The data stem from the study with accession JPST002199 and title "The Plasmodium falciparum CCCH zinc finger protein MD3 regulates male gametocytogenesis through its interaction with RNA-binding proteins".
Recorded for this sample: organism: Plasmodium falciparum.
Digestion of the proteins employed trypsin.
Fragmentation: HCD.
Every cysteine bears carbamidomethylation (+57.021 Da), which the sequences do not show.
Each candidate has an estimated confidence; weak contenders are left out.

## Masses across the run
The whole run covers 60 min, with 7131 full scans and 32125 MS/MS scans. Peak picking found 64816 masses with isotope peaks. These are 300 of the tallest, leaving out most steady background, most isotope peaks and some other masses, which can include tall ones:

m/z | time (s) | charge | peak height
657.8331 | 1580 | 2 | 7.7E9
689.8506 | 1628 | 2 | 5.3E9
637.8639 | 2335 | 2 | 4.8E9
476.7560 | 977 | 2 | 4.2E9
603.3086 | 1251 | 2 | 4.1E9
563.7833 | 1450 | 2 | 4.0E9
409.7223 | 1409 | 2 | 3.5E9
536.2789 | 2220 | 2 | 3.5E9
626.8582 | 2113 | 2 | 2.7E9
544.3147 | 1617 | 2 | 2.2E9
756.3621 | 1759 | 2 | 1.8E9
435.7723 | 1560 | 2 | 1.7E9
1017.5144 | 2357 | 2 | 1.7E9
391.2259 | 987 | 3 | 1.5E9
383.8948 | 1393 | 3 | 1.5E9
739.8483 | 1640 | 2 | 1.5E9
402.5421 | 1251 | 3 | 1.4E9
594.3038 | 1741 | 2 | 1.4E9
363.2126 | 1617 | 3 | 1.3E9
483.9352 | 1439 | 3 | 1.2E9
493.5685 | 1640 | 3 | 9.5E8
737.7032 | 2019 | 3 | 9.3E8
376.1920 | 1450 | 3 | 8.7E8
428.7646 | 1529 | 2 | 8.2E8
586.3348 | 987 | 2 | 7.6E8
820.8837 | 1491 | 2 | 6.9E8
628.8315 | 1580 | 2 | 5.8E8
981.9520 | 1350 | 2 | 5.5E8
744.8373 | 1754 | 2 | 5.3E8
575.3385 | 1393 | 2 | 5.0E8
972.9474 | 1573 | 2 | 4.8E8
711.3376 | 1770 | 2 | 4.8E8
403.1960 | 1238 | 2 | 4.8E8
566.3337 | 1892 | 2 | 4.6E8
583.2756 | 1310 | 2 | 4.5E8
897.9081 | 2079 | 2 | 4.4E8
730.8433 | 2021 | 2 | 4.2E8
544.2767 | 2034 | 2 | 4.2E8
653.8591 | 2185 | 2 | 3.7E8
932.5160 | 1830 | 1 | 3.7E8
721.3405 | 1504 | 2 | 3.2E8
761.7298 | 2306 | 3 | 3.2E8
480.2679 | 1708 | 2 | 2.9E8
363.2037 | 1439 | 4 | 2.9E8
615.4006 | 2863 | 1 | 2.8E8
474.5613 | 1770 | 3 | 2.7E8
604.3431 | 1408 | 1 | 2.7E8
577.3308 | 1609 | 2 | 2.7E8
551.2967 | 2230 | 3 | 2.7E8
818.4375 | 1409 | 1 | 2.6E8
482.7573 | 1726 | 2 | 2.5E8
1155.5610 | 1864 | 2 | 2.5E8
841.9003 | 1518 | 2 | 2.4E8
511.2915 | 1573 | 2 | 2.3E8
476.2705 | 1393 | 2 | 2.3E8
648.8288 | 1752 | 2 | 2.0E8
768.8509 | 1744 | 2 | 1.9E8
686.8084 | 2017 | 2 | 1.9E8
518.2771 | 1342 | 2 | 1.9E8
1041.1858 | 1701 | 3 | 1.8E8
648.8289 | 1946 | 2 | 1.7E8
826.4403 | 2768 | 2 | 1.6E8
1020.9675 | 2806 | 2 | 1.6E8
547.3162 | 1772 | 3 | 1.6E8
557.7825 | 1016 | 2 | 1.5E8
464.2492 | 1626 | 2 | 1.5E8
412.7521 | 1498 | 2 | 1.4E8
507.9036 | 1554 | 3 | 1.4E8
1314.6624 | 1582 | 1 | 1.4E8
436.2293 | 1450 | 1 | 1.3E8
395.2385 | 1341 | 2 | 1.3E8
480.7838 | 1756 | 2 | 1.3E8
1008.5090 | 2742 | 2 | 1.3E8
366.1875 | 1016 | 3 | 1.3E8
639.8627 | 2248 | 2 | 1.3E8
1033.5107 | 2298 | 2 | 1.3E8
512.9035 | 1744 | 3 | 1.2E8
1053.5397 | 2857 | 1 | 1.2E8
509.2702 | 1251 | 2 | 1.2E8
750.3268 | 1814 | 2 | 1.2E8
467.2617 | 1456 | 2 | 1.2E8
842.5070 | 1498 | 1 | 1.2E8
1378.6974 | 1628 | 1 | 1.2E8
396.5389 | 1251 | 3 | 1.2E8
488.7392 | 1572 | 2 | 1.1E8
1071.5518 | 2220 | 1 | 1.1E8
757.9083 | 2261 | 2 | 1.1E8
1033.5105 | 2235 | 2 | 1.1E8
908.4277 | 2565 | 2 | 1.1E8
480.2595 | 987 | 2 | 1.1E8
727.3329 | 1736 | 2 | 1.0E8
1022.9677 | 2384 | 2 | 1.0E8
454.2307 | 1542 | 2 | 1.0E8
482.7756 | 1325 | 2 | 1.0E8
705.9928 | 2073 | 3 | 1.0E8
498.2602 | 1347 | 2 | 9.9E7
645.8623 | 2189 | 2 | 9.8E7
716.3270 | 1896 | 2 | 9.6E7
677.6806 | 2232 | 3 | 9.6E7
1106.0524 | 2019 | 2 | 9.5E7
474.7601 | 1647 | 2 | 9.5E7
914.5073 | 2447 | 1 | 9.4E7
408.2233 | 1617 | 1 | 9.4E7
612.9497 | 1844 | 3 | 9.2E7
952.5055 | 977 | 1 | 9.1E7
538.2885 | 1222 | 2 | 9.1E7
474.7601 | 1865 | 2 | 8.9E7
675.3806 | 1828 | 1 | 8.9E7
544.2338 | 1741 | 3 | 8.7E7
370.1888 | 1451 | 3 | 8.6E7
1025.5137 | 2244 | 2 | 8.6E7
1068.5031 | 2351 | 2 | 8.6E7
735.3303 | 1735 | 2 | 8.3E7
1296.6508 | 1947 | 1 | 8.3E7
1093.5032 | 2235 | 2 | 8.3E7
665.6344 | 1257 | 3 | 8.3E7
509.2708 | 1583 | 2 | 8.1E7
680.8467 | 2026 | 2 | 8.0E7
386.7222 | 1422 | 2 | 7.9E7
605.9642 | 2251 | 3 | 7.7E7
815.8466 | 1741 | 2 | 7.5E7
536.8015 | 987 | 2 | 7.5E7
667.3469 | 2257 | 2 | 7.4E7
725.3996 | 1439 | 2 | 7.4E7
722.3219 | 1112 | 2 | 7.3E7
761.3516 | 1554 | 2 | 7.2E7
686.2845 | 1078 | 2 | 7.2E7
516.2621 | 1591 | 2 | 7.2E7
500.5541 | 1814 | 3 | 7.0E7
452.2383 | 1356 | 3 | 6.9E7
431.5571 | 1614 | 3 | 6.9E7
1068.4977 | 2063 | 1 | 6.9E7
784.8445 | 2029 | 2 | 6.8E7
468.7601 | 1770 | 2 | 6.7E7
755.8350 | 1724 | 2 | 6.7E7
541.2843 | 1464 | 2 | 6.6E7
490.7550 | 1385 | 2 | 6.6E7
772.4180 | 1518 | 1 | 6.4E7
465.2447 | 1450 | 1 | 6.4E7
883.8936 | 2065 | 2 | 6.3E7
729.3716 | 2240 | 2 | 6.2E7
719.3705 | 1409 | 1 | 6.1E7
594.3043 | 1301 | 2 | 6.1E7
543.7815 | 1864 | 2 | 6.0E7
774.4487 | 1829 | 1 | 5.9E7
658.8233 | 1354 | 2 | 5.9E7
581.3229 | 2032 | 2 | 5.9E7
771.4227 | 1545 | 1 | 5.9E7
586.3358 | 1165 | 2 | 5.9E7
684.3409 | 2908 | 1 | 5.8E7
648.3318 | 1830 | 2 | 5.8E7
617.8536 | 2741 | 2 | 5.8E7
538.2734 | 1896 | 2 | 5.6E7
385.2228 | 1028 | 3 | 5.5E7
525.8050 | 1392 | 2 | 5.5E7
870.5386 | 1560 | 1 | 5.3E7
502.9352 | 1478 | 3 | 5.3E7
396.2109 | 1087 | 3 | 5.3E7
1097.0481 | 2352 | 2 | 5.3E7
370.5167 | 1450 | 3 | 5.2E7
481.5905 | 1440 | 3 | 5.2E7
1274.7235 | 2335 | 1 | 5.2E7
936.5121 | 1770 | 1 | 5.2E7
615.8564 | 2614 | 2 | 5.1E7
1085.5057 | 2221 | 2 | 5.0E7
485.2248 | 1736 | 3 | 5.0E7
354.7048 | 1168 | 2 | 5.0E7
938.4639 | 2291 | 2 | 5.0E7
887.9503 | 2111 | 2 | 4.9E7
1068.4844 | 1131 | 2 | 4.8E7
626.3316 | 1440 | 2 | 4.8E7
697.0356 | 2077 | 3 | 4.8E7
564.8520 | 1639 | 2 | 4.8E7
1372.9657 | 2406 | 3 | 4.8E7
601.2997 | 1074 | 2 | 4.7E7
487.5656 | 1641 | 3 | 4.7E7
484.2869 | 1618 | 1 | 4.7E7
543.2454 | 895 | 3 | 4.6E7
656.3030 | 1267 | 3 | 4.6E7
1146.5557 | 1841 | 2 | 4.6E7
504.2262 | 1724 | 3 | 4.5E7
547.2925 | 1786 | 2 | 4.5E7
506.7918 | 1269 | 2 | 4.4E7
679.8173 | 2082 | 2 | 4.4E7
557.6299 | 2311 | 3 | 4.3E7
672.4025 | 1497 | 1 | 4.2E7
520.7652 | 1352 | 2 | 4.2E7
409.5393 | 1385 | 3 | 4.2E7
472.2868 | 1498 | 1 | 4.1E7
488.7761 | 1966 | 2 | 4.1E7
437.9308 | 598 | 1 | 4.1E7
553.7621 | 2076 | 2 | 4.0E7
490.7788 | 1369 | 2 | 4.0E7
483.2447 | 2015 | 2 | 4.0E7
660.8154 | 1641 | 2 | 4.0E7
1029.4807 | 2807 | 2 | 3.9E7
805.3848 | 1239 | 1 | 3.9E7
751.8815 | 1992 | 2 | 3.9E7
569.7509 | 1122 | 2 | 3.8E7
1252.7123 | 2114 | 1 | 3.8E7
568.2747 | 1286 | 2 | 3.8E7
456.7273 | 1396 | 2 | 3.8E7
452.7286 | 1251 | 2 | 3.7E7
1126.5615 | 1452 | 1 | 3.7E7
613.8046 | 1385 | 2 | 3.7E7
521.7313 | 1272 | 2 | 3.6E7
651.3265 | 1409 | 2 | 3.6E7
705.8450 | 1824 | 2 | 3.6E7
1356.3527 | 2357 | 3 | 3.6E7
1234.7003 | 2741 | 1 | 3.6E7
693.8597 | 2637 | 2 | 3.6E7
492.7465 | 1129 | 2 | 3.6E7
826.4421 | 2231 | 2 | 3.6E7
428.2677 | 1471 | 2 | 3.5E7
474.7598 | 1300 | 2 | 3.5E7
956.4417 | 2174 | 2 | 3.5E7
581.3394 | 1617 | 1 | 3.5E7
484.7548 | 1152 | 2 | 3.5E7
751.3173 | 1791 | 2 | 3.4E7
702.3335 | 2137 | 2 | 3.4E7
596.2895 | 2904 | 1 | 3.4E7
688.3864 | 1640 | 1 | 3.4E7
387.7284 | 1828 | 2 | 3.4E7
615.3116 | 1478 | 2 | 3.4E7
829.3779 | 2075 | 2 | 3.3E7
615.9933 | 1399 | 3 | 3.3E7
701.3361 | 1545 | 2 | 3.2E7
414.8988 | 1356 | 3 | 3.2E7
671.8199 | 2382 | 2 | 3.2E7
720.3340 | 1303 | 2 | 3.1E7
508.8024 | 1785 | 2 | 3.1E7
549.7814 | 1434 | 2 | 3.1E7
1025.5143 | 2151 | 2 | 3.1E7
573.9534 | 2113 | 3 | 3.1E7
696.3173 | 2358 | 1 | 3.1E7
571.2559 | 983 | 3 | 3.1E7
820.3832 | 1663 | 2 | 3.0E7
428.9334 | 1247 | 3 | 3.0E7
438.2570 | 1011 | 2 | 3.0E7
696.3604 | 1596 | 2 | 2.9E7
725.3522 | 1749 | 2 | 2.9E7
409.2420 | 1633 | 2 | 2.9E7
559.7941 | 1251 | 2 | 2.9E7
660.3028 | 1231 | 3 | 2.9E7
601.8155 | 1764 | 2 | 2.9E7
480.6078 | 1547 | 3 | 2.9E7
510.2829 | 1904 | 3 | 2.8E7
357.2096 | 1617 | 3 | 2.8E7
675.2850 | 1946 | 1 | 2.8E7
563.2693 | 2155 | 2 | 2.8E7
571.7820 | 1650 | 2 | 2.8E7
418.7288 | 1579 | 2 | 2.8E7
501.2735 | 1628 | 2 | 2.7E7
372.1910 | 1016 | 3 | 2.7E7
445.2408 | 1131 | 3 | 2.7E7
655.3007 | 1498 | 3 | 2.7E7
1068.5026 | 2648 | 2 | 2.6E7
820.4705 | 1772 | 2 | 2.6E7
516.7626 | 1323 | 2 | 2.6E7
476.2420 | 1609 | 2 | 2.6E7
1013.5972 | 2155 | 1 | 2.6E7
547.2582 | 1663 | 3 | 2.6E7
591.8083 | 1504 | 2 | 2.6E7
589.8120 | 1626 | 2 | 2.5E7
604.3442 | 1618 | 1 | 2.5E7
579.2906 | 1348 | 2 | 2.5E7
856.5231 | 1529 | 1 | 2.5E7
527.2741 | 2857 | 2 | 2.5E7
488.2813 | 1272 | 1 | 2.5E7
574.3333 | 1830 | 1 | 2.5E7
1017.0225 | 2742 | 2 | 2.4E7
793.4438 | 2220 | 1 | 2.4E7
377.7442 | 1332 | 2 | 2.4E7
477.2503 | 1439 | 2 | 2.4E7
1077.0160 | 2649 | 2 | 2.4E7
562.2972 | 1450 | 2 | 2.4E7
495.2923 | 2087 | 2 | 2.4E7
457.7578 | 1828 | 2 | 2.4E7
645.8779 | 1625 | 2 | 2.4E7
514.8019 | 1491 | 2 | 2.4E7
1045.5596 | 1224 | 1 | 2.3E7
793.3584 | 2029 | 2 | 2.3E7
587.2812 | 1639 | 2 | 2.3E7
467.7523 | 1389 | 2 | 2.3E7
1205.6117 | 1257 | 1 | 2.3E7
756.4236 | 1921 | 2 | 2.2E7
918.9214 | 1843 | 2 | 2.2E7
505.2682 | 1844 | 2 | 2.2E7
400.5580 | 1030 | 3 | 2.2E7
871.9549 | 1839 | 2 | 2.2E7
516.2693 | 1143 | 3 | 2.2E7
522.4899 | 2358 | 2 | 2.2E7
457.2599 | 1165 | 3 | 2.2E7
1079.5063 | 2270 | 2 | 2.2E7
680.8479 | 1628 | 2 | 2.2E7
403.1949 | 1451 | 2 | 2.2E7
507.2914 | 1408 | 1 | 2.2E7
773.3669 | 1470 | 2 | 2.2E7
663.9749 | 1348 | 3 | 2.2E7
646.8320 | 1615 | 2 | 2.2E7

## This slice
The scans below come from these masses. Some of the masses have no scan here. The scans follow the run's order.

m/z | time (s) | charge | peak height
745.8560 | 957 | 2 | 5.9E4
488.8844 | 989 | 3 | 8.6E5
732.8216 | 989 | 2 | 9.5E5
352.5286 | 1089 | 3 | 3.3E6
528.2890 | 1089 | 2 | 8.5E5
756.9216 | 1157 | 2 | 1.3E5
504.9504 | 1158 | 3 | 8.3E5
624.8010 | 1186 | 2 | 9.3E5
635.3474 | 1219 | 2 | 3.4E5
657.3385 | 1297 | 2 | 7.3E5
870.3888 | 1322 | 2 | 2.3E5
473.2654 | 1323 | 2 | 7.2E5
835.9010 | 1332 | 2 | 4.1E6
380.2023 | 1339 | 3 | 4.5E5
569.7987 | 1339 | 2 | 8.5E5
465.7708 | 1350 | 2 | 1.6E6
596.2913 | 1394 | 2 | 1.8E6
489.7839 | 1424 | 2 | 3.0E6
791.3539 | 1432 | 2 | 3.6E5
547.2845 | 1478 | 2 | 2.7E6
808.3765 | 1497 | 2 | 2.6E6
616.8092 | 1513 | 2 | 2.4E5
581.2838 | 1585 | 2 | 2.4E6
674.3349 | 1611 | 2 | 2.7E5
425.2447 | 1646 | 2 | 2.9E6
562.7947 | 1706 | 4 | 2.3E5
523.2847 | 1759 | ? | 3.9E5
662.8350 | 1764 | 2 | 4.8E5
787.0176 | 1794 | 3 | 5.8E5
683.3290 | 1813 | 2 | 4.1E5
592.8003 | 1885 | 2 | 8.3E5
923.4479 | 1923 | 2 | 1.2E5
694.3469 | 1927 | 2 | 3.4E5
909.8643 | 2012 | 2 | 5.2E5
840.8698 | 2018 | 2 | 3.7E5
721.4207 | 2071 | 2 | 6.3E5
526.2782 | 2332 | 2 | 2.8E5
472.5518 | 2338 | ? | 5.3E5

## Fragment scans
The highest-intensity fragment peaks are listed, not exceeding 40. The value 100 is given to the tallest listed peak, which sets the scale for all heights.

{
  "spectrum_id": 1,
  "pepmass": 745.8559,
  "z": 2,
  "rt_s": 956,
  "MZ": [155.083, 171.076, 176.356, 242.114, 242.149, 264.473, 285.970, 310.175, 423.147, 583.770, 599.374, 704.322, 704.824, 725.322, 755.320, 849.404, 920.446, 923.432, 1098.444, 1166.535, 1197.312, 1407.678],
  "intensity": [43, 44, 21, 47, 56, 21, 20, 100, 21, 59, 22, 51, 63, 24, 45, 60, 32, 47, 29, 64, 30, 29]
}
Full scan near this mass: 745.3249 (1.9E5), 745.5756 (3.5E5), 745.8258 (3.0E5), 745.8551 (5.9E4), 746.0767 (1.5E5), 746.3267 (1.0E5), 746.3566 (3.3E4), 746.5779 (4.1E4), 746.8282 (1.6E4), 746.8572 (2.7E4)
Likeliest peptide: no reliable match

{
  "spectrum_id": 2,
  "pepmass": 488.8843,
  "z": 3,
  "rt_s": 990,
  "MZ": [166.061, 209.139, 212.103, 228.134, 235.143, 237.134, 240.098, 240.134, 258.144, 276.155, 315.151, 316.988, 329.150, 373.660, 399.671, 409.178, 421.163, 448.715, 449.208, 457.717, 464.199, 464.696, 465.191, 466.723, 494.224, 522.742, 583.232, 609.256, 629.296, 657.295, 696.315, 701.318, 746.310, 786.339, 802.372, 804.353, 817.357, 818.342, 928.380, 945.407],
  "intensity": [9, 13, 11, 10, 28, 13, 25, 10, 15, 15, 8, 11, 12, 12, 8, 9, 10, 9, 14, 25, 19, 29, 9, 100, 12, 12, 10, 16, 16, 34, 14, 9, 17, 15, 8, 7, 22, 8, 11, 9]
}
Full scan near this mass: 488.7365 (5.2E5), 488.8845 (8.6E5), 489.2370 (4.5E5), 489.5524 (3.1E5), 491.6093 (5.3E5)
Likeliest peptide: EQYVQAHDSMEK, 99%
Fragment ions: 276.155 = y2, 494.224 = y4, 609.256 = y5, 746.310 = y6, 373.660 = y6^2, 817.357 = y7, 409.178 = y7^2, 945.407 = y8, 522.742 = y9^2, 258.144 = y2-H2O, 928.380 = y8-NH3, 464.199 = y8-H2O^2, 464.696 = y8-NH3^2, 240.098 = b2-H2O, 701.318 = b6-H2O

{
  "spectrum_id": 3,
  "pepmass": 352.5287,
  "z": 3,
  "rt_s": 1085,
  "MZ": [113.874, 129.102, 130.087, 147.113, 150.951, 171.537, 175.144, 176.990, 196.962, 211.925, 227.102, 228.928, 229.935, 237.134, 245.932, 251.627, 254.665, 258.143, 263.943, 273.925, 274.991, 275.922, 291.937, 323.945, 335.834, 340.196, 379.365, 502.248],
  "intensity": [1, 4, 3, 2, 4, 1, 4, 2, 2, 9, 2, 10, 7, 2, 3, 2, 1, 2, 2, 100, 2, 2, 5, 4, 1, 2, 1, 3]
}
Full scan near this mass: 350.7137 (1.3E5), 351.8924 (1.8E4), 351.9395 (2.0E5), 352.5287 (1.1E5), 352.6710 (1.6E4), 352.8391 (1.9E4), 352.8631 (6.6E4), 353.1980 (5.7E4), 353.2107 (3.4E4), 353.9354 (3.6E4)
Likeliest peptide: KEAPKPEEK, 90%
Fragment ions: 147.113 = y1, 502.248 = y4, 251.627 = y4^2, 258.143 = b2, 129.102 = y1-H2O, 130.087 = y1-NH3

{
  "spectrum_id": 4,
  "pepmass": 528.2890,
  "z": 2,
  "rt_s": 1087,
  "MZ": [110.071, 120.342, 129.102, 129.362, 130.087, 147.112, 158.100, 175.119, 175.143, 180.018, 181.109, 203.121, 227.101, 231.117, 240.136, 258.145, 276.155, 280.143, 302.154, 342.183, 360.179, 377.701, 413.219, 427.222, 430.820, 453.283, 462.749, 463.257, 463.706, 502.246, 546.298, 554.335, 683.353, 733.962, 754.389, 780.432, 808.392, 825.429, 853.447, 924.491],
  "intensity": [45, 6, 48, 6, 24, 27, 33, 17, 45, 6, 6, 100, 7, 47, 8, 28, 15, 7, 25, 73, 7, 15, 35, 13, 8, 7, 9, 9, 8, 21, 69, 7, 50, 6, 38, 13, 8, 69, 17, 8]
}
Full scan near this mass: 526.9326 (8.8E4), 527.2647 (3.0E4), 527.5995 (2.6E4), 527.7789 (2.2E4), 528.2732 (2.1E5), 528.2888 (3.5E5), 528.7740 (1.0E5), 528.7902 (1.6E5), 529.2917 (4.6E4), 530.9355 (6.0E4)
Likeliest peptide: LPKNTPEEK, 40%; alternatively KEAPKPEEK, 30%
The evidence is split between these peptides.
Fragment ions for the first candidate: 147.112 = y1, 276.155 = y2, 502.246 = y4, 302.154 = y5^2, 453.283 = b4, 554.335 = b5, 780.432 = b7, 129.102 = y1-H2O, 130.087 = y1-NH3, 258.145 = y2-H2O, 924.491 = y8-H2O, 462.749 = y8-H2O^2

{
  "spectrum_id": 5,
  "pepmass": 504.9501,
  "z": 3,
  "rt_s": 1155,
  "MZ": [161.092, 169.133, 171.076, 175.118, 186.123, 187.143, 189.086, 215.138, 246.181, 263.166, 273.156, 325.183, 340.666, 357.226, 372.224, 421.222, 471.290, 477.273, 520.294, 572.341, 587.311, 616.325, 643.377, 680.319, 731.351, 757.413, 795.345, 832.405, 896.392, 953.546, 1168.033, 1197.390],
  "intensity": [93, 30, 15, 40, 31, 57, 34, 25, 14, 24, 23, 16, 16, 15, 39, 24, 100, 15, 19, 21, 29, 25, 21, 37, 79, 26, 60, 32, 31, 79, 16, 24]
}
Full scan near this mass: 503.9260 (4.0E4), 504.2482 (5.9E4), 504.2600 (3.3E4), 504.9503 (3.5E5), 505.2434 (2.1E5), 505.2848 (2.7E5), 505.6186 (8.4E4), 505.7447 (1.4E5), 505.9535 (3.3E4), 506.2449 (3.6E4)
Likeliest peptide: TSSGKVPVNATPGAVK, 90%
Fragment ions: 246.181 = y2, 471.290 = y5, 572.341 = y6, 643.377 = y7, 757.413 = y8, 953.546 = y10, 477.273 = y10^2, 189.086 = b2, 171.076 = b2-H2O, 161.092 = a2, 273.156 = int. SGK, 372.224 = int. SGKV

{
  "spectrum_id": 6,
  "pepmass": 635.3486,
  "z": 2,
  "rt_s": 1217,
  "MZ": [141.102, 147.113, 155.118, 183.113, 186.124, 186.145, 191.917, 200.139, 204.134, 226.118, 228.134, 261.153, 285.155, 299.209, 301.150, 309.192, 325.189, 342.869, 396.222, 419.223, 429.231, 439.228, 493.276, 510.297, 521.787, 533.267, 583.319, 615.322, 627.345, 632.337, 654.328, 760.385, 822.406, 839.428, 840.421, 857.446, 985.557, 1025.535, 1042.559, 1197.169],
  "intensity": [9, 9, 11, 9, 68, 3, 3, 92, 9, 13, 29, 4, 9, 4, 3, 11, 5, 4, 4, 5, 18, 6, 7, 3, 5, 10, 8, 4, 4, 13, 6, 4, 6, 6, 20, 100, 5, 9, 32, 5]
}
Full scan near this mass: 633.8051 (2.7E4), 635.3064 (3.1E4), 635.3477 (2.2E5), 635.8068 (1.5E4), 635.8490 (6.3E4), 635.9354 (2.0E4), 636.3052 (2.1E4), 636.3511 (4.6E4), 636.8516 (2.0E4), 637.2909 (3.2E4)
Likeliest peptide: NIGKPQVNTNGK, 99%
Fragment ions: 147.113 = y1, 204.134 = y2, 419.223 = y4, 533.267 = y5, 632.337 = y6, 760.385 = y7, 857.446 = y8, 429.231 = y8^2, 985.557 = y9, 493.276 = y9^2, 1042.559 = y10, 521.787 = y10^2, 228.134 = b2, 285.155 = b3, 510.297 = b5, 186.124 = y2-H2O, 301.150 = y3-NH3, 839.428 = y8-H2O, 840.421 = y8-NH3, 1025.535 = y10-NH3, 396.222 = b4-NH3, 200.139 = a2, 226.118 = int. PQ, 299.209 = int. IGK, 325.189 = int. PQV, 439.228 = int. PQVN

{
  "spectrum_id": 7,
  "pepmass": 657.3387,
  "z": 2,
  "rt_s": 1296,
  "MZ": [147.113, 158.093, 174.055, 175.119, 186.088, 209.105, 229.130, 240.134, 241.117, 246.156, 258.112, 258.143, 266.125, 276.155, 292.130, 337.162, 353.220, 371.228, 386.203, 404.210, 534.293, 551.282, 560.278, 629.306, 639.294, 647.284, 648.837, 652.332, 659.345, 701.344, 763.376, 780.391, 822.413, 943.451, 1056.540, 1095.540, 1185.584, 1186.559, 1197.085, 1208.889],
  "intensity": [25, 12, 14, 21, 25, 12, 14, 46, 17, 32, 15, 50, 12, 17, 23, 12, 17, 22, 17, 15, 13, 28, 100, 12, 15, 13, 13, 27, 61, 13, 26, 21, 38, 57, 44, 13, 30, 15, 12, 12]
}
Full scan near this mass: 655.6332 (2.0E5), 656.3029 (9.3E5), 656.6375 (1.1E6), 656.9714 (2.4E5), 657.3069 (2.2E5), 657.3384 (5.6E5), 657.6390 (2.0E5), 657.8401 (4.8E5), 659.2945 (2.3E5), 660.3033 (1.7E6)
Likeliest peptide: KEIYQTFQEK, 99%
Fragment ions: 147.113 = y1, 276.155 = y2, 404.210 = y3, 551.282 = y4, 652.332 = y5, 780.391 = y6, 943.451 = y7, 1056.540 = y8, 1185.584 = y9, 258.143 = b2, 371.228 = b3, 534.293 = b4, 386.203 = y3-H2O, 240.134 = b2-H2O, 241.117 = b2-NH3, 353.220 = b3-H2O, 648.837 = precursor-NH3^2, 292.130 = int. YQ

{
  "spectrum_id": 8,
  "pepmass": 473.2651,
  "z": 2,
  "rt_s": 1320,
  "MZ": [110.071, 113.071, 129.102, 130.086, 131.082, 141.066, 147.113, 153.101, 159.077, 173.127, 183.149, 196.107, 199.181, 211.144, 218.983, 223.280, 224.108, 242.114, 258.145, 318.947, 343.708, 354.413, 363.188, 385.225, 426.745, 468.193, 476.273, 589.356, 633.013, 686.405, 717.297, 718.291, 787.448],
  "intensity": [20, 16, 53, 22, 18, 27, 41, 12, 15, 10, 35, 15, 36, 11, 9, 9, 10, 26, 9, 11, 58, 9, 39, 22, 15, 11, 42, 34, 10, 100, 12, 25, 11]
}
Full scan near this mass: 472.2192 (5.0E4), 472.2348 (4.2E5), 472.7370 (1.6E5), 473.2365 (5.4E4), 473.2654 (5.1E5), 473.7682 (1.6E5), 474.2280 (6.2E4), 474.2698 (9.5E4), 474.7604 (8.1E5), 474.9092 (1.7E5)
Likeliest peptide: GTTPILSEK, 99%
Fragment ions: 147.113 = y1, 363.188 = y3, 476.273 = y4, 589.356 = y5, 686.405 = y6, 343.708 = y6^2, 159.077 = b2, 129.102 = y1-H2O, 130.086 = y1-NH3, 258.145 = y2-H2O, 385.225 = y7-H2O^2, 141.066 = b2-H2O, 242.114 = b3-H2O, 131.082 = a2, 183.149 = int. PI-CO, 211.144 = int. PI

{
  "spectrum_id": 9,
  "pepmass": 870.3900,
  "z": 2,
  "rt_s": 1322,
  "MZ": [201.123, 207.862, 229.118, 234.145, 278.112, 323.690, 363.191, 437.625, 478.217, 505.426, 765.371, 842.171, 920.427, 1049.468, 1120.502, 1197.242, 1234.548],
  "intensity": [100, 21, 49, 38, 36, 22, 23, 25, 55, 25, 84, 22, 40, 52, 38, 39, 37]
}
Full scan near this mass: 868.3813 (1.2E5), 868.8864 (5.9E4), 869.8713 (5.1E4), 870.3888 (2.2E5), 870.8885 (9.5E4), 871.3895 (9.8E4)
Likeliest peptide: DIYNNAENNTIDESK, 99%
Fragment ions: 234.145 = y2, 363.191 = y3, 478.217 = y4, 920.427 = y8, 1049.468 = y9, 1120.502 = y10, 1234.548 = y11, 229.118 = b2, 201.123 = a2, 278.112 = int. YN

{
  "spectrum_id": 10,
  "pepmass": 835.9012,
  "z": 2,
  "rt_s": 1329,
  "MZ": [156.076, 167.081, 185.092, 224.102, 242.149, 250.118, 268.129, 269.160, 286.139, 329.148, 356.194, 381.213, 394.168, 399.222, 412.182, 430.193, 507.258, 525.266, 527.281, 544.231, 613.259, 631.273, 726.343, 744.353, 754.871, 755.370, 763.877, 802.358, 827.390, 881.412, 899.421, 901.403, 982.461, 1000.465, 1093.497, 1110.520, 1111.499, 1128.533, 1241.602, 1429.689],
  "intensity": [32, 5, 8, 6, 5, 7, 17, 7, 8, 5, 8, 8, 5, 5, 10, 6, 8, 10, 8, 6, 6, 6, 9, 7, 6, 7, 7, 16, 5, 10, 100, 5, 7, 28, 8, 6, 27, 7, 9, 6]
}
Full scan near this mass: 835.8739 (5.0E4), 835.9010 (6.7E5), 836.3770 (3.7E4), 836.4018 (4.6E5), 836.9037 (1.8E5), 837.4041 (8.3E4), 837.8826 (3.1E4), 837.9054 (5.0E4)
Likeliest peptide: GSPSTLQTPGSSSGASLH, 99%
Fragment ions: 156.076 = y1, 269.160 = y2, 356.194 = y3, 802.358 = y9, 899.421 = y10, 1000.465 = y11, 1128.533 = y12, 1241.602 = y13, 1429.689 = y15, 763.877 = y16^2, 329.148 = b4, 430.193 = b5, 881.412 = y10-H2O, 982.461 = y11-H2O, 1110.520 = y12-H2O, 1111.499 = y12-NH3, 754.871 = y16-H2O^2, 224.102 = b3-H2O, 412.182 = b5-H2O, 525.266 = b6-H2O, 755.370 = b8-NH3, 827.390 = precursor-NH3^2, 167.081 = int. SP-H2O, 185.092 = int. SP, 242.149 = int. LQ, 268.129 = int. PST-H2O, 286.139 = int. PST, 399.222 = int. PSTL, 527.281 = int. PSTLQ

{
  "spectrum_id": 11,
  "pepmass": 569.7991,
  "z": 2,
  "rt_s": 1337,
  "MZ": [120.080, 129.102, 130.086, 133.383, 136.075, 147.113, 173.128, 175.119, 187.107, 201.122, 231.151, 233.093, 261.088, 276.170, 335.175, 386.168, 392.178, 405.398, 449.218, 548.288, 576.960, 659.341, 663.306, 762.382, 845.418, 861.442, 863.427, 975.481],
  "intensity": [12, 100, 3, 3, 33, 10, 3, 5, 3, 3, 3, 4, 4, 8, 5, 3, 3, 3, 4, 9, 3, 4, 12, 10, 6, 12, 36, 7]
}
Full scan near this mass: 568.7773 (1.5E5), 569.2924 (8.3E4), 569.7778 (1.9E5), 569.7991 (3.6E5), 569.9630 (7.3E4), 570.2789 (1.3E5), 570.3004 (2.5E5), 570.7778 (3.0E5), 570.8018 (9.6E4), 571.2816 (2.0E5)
Likeliest peptide: FKTVDVNGMK, 99%
Fragment ions: 147.113 = y1, 335.175 = y3, 449.218 = y4, 548.288 = y5, 663.306 = y6, 762.382 = y7, 863.427 = y8, 276.170 = b2, 861.442 = b8, 129.102 = y1-H2O, 130.086 = y1-NH3, 845.418 = y8-H2O, 173.128 = int. TV-CO, 201.122 = int. TV, 386.168 = int. DVNG, 120.080 = F immonium

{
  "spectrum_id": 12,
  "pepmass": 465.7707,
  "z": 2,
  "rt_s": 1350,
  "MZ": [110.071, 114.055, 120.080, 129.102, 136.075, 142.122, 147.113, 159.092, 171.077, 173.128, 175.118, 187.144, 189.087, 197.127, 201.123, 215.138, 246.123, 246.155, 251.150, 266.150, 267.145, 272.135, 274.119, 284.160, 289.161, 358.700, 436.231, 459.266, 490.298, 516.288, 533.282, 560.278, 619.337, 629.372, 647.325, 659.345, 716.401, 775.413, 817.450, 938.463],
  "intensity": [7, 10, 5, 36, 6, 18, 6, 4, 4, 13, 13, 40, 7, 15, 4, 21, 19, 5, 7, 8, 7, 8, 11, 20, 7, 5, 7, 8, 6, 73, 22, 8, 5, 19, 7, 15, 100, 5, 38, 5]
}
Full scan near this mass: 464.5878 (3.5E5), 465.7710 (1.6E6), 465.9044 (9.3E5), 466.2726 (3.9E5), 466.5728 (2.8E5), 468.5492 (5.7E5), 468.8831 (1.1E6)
Likeliest peptide: ITSIGGINR, 99%
Fragment ions: 175.118 = y1, 289.161 = y2, 459.266 = y4, 516.288 = y5, 629.372 = y6, 716.401 = y7, 358.700 = y7^2, 817.450 = y8, 215.138 = b2, 272.135 = y2-NH3, 197.127 = b2-H2O, 284.160 = b3-H2O, 187.144 = a2, 171.077 = int. TS-H2O, 173.128 = int. SI-CO, 189.087 = int. TS, 201.123 = int. SI

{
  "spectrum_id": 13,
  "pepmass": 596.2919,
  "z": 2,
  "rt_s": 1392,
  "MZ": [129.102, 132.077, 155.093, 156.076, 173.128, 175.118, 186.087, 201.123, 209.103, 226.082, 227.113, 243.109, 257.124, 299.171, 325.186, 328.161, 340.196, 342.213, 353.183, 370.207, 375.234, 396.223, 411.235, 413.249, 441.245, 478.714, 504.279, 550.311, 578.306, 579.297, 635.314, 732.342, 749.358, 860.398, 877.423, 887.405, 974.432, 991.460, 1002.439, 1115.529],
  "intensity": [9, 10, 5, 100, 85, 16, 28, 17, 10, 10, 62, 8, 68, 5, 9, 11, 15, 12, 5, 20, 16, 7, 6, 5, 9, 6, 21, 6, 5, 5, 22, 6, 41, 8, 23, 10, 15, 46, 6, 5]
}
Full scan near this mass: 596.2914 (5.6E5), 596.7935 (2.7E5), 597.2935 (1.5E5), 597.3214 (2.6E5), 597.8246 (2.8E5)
Likeliest peptide: SLNQNMESLR, 99%
Fragment ions: 175.118 = y1, 375.234 = y3, 504.279 = y4, 635.314 = y5, 749.358 = y6, 877.423 = y7, 991.460 = y8, 201.123 = b2, 732.342 = y6-NH3, 860.398 = y7-NH3, 974.432 = y8-NH3, 173.128 = a2, 243.109 = int. NQ

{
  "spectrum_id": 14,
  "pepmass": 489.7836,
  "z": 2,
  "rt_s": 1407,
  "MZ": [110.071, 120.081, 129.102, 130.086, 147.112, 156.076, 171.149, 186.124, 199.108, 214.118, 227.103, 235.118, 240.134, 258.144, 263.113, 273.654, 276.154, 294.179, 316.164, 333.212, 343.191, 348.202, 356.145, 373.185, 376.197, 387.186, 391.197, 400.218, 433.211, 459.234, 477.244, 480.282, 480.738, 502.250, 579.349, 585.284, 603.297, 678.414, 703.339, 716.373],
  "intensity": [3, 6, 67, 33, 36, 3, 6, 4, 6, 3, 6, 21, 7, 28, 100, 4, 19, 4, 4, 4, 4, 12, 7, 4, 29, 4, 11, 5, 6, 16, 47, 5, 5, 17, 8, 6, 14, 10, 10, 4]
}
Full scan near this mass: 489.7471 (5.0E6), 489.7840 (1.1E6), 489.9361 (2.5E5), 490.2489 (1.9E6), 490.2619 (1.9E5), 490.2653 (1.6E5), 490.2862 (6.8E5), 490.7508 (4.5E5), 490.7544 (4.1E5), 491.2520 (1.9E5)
Likeliest peptide: DGKVVFSVK, 99%
Fragment ions: 147.112 = y1, 333.212 = y3, 480.282 = y4, 579.349 = y5, 678.414 = y6, 400.218 = b4, 129.102 = y1-H2O, 130.086 = y1-NH3, 120.081 = F immonium

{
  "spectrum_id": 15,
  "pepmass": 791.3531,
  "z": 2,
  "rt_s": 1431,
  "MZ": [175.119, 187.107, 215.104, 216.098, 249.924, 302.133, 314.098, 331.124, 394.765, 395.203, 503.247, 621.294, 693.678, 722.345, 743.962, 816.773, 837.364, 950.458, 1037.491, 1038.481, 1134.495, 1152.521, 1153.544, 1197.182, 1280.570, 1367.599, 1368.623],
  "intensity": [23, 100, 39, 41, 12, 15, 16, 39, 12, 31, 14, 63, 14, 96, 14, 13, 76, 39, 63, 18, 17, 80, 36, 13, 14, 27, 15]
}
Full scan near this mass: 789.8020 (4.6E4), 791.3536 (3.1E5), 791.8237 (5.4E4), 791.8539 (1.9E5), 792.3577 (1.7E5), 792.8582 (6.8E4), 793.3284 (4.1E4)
Likeliest peptide: DVSQDSLDTPEGYR, 99%
Fragment ions: 175.119 = y1, 395.203 = y3, 621.294 = y5, 722.345 = y6, 837.364 = y7, 950.458 = y8, 1037.491 = y9, 1152.521 = y10, 1280.570 = y11, 1367.599 = y12, 215.104 = b2, 302.133 = b3, 1134.495 = y10-H2O, 187.107 = a2, 216.098 = int. SQ, 331.124 = int. SQD

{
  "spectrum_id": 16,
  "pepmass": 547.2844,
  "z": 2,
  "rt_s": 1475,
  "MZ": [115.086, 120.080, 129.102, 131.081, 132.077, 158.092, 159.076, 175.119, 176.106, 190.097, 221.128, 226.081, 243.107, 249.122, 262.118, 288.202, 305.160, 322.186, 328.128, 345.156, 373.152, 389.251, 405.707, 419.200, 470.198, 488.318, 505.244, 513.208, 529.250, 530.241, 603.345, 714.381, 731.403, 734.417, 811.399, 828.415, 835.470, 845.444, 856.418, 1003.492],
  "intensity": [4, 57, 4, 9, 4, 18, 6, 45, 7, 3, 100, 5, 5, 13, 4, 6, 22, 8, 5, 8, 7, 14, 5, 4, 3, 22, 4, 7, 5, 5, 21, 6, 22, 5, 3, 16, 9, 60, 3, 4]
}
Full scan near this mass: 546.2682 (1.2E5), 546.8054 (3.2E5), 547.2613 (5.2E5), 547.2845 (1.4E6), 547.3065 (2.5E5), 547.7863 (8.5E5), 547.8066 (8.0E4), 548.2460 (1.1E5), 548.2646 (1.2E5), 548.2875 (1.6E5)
Likeliest peptide: TFNQDVTLR, 99%
Fragment ions: 175.119 = y1, 288.202 = y2, 389.251 = y3, 488.318 = y4, 603.345 = y5, 731.403 = y6, 845.444 = y7, 249.122 = b2, 158.092 = y1-NH3, 714.381 = y6-NH3, 828.415 = y7-NH3, 345.156 = b3-H2O, 221.128 = a2, 243.107 = int. NQ, 262.118 = int. FN, 120.080 = F immonium

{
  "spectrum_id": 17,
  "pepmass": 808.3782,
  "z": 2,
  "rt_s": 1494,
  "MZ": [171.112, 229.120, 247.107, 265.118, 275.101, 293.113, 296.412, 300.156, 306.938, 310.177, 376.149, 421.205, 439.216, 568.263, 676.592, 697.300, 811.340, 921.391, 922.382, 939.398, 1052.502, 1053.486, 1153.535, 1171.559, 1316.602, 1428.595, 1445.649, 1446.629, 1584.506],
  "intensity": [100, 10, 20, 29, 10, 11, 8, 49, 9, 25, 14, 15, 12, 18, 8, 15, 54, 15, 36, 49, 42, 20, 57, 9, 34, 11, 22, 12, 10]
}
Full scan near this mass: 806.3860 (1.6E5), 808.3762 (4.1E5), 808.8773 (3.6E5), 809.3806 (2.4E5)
Likeliest peptide: AVEYTLQNEEEYK, 99%
Fragment ions: 310.177 = y2, 439.216 = y3, 568.263 = y4, 697.300 = y5, 811.340 = y6, 939.398 = y7, 1052.502 = y8, 1153.535 = y9, 1316.602 = y10, 1445.649 = y11, 171.112 = b2, 300.156 = b3, 421.205 = y3-H2O, 921.391 = y7-H2O, 922.382 = y7-NH3, 1428.595 = y11-NH3, 229.120 = int. VE, 247.107 = int. YT-H2O, 265.118 = int. YT, 275.101 = int. EY-H2O, 293.113 = int. EY

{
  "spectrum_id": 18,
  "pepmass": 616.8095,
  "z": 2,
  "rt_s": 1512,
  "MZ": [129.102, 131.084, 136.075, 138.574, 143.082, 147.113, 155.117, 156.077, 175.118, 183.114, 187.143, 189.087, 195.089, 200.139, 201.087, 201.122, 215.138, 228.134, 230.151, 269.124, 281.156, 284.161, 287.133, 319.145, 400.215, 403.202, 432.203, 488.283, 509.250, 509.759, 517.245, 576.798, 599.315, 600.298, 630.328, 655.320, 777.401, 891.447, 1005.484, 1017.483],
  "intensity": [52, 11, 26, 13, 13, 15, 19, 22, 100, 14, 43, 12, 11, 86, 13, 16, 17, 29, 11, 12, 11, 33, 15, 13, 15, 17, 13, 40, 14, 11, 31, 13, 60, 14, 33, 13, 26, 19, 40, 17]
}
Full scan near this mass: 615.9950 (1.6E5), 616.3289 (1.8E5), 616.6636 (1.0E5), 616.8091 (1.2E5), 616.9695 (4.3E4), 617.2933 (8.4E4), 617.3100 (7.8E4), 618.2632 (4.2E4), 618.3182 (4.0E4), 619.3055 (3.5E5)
Likeliest peptide: NINNFINNNR, 99%
Fragment ions: 175.118 = y1, 403.202 = y3, 517.245 = y4, 630.328 = y5, 777.401 = y6, 891.447 = y7, 1005.484 = y8, 228.134 = b2, 200.139 = a2

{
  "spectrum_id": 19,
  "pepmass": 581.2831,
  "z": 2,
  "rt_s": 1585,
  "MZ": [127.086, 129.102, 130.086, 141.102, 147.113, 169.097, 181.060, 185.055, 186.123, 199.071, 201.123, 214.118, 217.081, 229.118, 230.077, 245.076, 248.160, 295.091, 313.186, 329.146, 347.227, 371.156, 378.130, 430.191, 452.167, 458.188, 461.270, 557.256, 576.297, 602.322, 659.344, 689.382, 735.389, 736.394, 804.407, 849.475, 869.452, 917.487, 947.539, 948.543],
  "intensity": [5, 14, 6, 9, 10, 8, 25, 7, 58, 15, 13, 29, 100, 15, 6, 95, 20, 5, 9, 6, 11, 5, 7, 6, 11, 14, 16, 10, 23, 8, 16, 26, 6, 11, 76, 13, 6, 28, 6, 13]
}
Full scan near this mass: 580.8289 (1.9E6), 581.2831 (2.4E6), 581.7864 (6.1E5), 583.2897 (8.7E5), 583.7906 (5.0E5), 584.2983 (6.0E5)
Likeliest peptide: DEIDIDNVTK, 99%
Fragment ions: 147.113 = y1, 248.160 = y2, 347.227 = y3, 461.270 = y4, 576.297 = y5, 689.382 = y6, 804.407 = y7, 917.487 = y8, 245.076 = b2, 129.102 = y1-H2O, 130.086 = y1-NH3, 217.081 = a2, 186.123 = int. NV-CO, 201.123 = int. VT, 214.118 = int. NV, 229.118 = int. ID, 230.077 = int. DN, 329.146 = int. DNV, 430.191 = int. DNVT, 458.188 = int. DIDN

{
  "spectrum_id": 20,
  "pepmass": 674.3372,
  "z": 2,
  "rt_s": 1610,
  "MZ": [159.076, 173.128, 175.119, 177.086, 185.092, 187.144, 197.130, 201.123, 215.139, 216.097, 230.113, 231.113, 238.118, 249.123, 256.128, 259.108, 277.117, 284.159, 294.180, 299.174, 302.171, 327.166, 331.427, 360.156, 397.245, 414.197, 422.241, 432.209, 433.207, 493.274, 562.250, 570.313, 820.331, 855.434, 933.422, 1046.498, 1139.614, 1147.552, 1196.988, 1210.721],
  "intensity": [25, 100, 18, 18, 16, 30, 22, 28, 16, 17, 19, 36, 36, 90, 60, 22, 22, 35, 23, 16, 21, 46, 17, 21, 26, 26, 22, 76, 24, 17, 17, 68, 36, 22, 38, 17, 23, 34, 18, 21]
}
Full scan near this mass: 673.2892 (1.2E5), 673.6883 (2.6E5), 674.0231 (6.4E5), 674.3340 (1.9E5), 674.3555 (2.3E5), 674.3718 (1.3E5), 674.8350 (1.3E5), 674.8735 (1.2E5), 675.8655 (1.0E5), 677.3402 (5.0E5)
Likeliest peptide: SITLIEEENGDK, 99%
Fragment ions: 433.207 = y4, 562.250 = y5, 820.331 = y7, 933.422 = y8, 1046.498 = y9, 1147.552 = y10, 201.123 = b2, 302.171 = b3, 284.159 = b3-H2O, 397.245 = b4-H2O, 173.128 = a2

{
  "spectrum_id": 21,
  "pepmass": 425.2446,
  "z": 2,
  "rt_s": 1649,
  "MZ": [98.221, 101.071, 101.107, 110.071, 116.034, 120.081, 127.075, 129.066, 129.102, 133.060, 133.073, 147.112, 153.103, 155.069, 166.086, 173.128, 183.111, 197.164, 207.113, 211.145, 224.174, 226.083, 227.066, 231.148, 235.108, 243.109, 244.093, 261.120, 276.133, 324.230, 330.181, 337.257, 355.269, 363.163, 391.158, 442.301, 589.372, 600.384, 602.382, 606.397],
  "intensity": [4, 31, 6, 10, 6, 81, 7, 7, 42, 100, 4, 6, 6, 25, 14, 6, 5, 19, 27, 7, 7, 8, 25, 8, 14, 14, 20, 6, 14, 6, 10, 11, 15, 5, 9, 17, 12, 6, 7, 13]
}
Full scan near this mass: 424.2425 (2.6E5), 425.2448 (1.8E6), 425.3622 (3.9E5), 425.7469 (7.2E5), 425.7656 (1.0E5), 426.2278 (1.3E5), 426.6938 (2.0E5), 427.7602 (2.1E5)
Likeliest peptide: KLLSFQN, 98%
Fragment ions: 133.060 = y1, 261.120 = y2, 355.269 = b3, 442.301 = b4, 589.372 = b5, 116.034 = y1-NH3, 243.109 = y2-H2O, 244.093 = y2-NH3, 391.158 = y3-NH3, 224.174 = b2-H2O, 337.257 = b3-H2O, 101.107 = a1, 207.113 = int. SF-CO, 235.108 = int. SF, 276.133 = int. FQ, 363.163 = int. SFQ, 101.071 = Q immonium, 120.081 = F immonium

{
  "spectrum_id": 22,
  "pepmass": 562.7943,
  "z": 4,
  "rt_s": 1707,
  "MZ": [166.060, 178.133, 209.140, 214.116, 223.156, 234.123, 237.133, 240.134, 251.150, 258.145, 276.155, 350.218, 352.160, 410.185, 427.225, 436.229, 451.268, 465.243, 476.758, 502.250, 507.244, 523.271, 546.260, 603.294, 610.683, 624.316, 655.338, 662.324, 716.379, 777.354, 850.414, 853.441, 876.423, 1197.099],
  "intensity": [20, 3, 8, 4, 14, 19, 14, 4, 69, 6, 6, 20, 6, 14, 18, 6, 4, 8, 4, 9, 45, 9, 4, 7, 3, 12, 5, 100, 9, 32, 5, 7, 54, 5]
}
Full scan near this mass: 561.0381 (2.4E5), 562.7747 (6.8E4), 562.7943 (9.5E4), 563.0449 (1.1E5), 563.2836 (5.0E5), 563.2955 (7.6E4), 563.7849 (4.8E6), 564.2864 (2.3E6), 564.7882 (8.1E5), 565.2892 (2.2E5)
Likeliest peptide: unidentified
Some peaks fit a peptide that may have been co-isolated: LHVDPENFR, 2+, precursor 563.79. Ions: 251.150 = b2, 350.218 = b3, 436.229 = y3, 465.243 = b4, 662.324 = y5, 777.354 = y6, 876.423 = y7

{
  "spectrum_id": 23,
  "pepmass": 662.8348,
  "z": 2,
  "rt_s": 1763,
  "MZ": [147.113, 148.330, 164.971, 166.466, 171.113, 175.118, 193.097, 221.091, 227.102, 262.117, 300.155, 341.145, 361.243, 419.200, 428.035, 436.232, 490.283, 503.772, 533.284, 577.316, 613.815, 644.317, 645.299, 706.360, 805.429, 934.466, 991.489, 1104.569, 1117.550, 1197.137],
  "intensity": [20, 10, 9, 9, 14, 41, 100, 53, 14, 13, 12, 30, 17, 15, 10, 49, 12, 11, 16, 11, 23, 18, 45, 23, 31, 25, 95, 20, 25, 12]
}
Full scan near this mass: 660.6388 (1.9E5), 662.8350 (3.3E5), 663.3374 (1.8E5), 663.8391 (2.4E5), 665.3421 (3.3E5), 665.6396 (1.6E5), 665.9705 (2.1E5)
Likeliest peptide: GYLGEVESETIK, 99%
Fragment ions: 147.113 = y1, 361.243 = y3, 490.283 = y4, 577.316 = y5, 706.360 = y6, 805.429 = y7, 934.466 = y8, 991.489 = y9, 1104.569 = y10, 221.091 = b2, 193.097 = a2, 171.113 = int. LG, 300.155 = int. LGE

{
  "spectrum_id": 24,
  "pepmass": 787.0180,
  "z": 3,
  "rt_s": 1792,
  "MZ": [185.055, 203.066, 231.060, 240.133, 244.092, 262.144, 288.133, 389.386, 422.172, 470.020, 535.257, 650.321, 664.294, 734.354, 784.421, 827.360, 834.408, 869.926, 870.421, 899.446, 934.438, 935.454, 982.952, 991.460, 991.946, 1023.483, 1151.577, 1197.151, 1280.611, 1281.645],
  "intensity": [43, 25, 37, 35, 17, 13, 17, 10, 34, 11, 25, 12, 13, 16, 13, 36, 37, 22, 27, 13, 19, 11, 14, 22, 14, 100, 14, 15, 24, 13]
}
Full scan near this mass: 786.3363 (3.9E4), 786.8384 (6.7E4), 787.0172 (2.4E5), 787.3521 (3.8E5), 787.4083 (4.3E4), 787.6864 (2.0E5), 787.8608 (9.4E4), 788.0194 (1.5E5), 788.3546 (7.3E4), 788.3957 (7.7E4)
Likeliest peptide: DDFNEASNSVEKPVYELCDK, 99%
Fragment ions: 262.144 = y2, 422.172 = y3, 535.257 = y4, 664.294 = y5, 827.360 = y6, 1023.483 = y8, 1151.577 = y9, 1280.611 = y10, 834.408 = y14^2, 869.926 = y15^2, 934.438 = y16^2, 991.460 = y17^2, 231.060 = b2, 982.952 = y17-NH3^2, 203.066 = a2, 244.092 = int. NE, 870.421 = y15^2 isotope

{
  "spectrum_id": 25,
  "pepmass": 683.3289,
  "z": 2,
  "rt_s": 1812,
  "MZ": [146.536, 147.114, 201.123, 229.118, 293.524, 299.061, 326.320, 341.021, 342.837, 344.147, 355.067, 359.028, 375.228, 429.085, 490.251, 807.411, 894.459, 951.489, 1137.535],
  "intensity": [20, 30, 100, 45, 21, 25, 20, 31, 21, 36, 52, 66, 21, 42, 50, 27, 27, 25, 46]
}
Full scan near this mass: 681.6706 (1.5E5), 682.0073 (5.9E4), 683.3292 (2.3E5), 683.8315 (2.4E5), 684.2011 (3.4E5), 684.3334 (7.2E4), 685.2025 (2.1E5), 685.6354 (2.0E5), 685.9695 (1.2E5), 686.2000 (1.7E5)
Likeliest peptide: VEDAGSAFVDLDK, 99%
Fragment ions: 147.114 = y1, 375.228 = y3, 490.251 = y4, 807.411 = y7, 894.459 = y8, 951.489 = y9, 1137.535 = y11, 229.118 = b2, 344.147 = b3, 201.123 = a2

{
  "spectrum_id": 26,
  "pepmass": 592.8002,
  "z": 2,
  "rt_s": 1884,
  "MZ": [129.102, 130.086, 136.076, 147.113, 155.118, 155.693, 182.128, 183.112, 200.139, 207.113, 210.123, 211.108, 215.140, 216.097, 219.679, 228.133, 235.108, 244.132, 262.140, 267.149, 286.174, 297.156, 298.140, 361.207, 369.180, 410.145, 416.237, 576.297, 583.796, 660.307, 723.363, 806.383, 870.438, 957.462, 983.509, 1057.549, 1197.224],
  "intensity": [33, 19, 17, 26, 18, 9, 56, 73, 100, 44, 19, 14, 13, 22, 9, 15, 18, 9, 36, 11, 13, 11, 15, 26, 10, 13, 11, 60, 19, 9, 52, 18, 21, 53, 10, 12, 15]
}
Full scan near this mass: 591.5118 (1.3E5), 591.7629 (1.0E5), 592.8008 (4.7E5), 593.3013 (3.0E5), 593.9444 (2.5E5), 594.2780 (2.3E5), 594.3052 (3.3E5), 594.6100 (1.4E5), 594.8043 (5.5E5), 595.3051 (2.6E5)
Likeliest peptide: QVSFFSQVDK, 99%
Fragment ions: 147.113 = y1, 262.140 = y2, 361.207 = y3, 576.297 = y5, 723.363 = y6, 870.438 = y7, 957.462 = y8, 228.133 = b2, 129.102 = y1-H2O, 130.086 = y1-NH3, 244.132 = y2-H2O, 210.123 = b2-H2O, 211.108 = b2-NH3, 297.156 = b3-H2O, 298.140 = b3-NH3, 806.383 = b7-H2O, 200.139 = a2, 583.796 = precursor-H2O^2, 207.113 = int. SF-CO, 216.097 = int. SQ, 235.108 = int. SF

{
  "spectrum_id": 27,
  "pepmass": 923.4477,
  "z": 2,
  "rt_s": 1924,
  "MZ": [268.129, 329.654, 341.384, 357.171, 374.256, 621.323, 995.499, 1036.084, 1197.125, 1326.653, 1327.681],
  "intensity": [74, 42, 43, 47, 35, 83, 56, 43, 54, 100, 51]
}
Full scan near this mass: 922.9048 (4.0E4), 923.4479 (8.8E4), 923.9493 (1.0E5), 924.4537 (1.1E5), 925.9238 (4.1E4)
Likeliest peptide: FSPTSPAYSISSPVYDK, 60%
Fragment ions: 621.323 = y5, 995.499 = y9, 1326.653 = y12

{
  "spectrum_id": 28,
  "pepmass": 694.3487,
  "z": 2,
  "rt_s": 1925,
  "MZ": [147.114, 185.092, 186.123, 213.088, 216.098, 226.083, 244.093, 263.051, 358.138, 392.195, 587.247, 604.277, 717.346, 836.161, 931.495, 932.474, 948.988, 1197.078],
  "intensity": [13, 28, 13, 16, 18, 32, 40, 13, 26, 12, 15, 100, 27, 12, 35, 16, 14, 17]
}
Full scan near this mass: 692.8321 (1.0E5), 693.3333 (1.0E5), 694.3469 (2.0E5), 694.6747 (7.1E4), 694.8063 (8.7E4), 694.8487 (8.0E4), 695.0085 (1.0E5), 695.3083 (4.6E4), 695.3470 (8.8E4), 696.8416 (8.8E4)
Likeliest peptide: NENVTLLPDMNK, 99%
Fragment ions: 147.114 = y1, 392.195 = y3, 604.277 = y5, 717.346 = y6, 931.495 = y8, 244.093 = b2, 358.138 = b3, 587.247 = y5-NH3, 226.083 = b2-H2O, 216.098 = a2, 185.092 = int. PD-CO, 213.088 = int. PD

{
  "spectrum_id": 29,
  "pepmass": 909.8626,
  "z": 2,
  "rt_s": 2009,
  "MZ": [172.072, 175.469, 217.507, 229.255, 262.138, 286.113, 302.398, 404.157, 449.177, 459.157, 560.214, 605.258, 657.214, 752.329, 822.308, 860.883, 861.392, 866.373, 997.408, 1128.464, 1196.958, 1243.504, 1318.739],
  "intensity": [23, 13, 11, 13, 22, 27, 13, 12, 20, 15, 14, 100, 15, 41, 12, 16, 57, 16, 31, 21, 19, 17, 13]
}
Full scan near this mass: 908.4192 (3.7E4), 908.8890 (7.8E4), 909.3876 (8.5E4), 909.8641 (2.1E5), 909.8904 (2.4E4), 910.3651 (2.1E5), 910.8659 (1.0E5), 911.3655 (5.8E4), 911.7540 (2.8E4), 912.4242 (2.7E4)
Likeliest peptide: NGNYQNMMNFPDMDK, 99%
Fragment ions: 262.138 = y2, 605.258 = y5, 752.329 = y6, 866.373 = y7, 997.408 = y8, 1128.464 = y9, 172.072 = b2, 286.113 = b3, 449.177 = b4, 822.308 = b7, 560.214 = b5-NH3

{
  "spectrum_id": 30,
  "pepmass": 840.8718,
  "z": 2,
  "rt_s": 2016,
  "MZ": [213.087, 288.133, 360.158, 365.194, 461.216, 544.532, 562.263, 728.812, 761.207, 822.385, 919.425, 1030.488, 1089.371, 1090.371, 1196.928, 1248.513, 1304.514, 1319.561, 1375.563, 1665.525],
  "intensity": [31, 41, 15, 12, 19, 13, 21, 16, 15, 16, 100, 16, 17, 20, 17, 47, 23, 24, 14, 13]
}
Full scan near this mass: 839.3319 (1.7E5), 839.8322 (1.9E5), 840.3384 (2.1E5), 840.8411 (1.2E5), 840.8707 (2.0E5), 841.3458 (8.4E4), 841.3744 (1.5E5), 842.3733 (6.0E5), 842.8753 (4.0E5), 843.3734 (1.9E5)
Likeliest peptide: PDFCLEPPYTGPCK, 90%
Fragment ions: 461.216 = y4, 562.263 = y5, 822.385 = y7, 919.425 = y8, 213.087 = b2, 360.158 = b3

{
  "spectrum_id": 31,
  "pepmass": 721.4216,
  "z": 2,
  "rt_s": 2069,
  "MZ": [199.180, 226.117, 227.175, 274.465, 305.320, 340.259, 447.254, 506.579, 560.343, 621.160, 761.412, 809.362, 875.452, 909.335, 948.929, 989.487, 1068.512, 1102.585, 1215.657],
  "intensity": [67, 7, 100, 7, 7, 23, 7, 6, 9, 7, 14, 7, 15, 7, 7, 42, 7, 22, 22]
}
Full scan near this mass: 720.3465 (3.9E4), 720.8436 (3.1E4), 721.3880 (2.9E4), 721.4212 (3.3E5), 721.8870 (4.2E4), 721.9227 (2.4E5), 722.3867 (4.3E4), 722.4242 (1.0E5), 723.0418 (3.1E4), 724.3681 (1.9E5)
Likeliest peptide: ILLLNNSNLNSVK, 99%
Fragment ions: 447.254 = y4, 560.343 = y5, 761.412 = y7, 875.452 = y8, 989.487 = y9, 1102.585 = y10, 1215.657 = y11, 227.175 = b2, 340.259 = b3, 199.180 = a2

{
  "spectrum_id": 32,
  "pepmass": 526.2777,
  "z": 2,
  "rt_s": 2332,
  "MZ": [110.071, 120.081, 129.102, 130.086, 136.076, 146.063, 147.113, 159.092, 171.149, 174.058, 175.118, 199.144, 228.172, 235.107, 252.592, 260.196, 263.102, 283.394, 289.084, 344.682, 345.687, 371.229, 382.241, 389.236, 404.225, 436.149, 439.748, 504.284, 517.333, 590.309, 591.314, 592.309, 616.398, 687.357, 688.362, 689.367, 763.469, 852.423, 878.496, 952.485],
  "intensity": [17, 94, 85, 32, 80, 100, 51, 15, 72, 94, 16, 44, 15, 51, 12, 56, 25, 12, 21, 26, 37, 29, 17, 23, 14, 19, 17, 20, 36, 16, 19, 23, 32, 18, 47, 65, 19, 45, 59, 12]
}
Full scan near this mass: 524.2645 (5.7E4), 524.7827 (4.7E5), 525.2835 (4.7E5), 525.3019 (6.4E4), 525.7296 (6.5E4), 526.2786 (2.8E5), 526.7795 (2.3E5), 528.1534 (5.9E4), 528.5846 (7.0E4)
Likeliest peptide: (ac)-MDFVKELK, 99%
Fragment ions: 147.113 = y1, 260.196 = y2, 389.236 = y3, 517.333 = y4, 616.398 = y5, 763.469 = y6, 382.241 = y6^2, 878.496 = y7, 439.748 = y7^2, 174.058 = b1, 289.084 = b2, 436.149 = b3, 129.102 = y1-H2O, 130.086 = y1-NH3, 371.229 = y3-H2O, 146.063 = a1, 235.107 = int. DF-CO, 263.102 = int. DF, 504.284 = int. FVKE, 120.081 = F immonium

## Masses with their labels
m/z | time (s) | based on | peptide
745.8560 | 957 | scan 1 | unlabelled
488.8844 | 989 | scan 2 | EQYVQAHDSMEK
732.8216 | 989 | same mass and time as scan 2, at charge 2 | EQYVQAHDSMEK
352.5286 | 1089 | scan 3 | KEAPKPEEK
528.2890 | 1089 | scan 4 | LPKNTPEEK (only a guess)
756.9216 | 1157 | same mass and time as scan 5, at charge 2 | TSSGKVPVNATPGAVK
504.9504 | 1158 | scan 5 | TSSGKVPVNATPGAVK
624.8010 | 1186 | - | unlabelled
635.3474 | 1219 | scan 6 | NIGKPQVNTNGK
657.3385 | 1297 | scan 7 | KEIYQTFQEK
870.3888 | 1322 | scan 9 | DIYNNAENNTIDESK
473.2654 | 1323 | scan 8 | GTTPILSEK
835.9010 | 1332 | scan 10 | GSPSTLQTPGSSSGASLH
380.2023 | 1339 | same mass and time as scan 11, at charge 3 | FKTVDVNGMK
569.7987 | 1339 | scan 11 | FKTVDVNGMK
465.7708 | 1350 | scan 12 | ITSIGGINR
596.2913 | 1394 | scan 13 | SLNQNMESLR
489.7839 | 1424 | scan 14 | DGKVVFSVK
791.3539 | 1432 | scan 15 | DVSQDSLDTPEGYR
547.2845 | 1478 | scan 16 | TFNQDVTLR
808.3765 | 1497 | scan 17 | AVEYTLQNEEEYK
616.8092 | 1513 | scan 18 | NINNFINNNR
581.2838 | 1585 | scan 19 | DEIDIDNVTK
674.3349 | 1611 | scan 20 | SITLIEEENGDK
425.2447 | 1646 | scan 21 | KLLSFQN
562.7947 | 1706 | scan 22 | unlabelled
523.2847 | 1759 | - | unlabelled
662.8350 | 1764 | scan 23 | GYLGEVESETIK
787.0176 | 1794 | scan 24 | DDFNEASNSVEKPVYELCDK
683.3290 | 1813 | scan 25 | VEDAGSAFVDLDK
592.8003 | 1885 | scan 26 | QVSFFSQVDK
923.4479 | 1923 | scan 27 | FSPTSPAYSISSPVYDK (uncertain)
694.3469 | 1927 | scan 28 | NENVTLLPDMNK
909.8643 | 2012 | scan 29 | NGNYQNMMNFPDMDK
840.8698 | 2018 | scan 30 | PDFCLEPPYTGPCK
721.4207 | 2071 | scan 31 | ILLLNNSNLNSVK
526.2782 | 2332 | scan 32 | (ac)-MDFVKELK
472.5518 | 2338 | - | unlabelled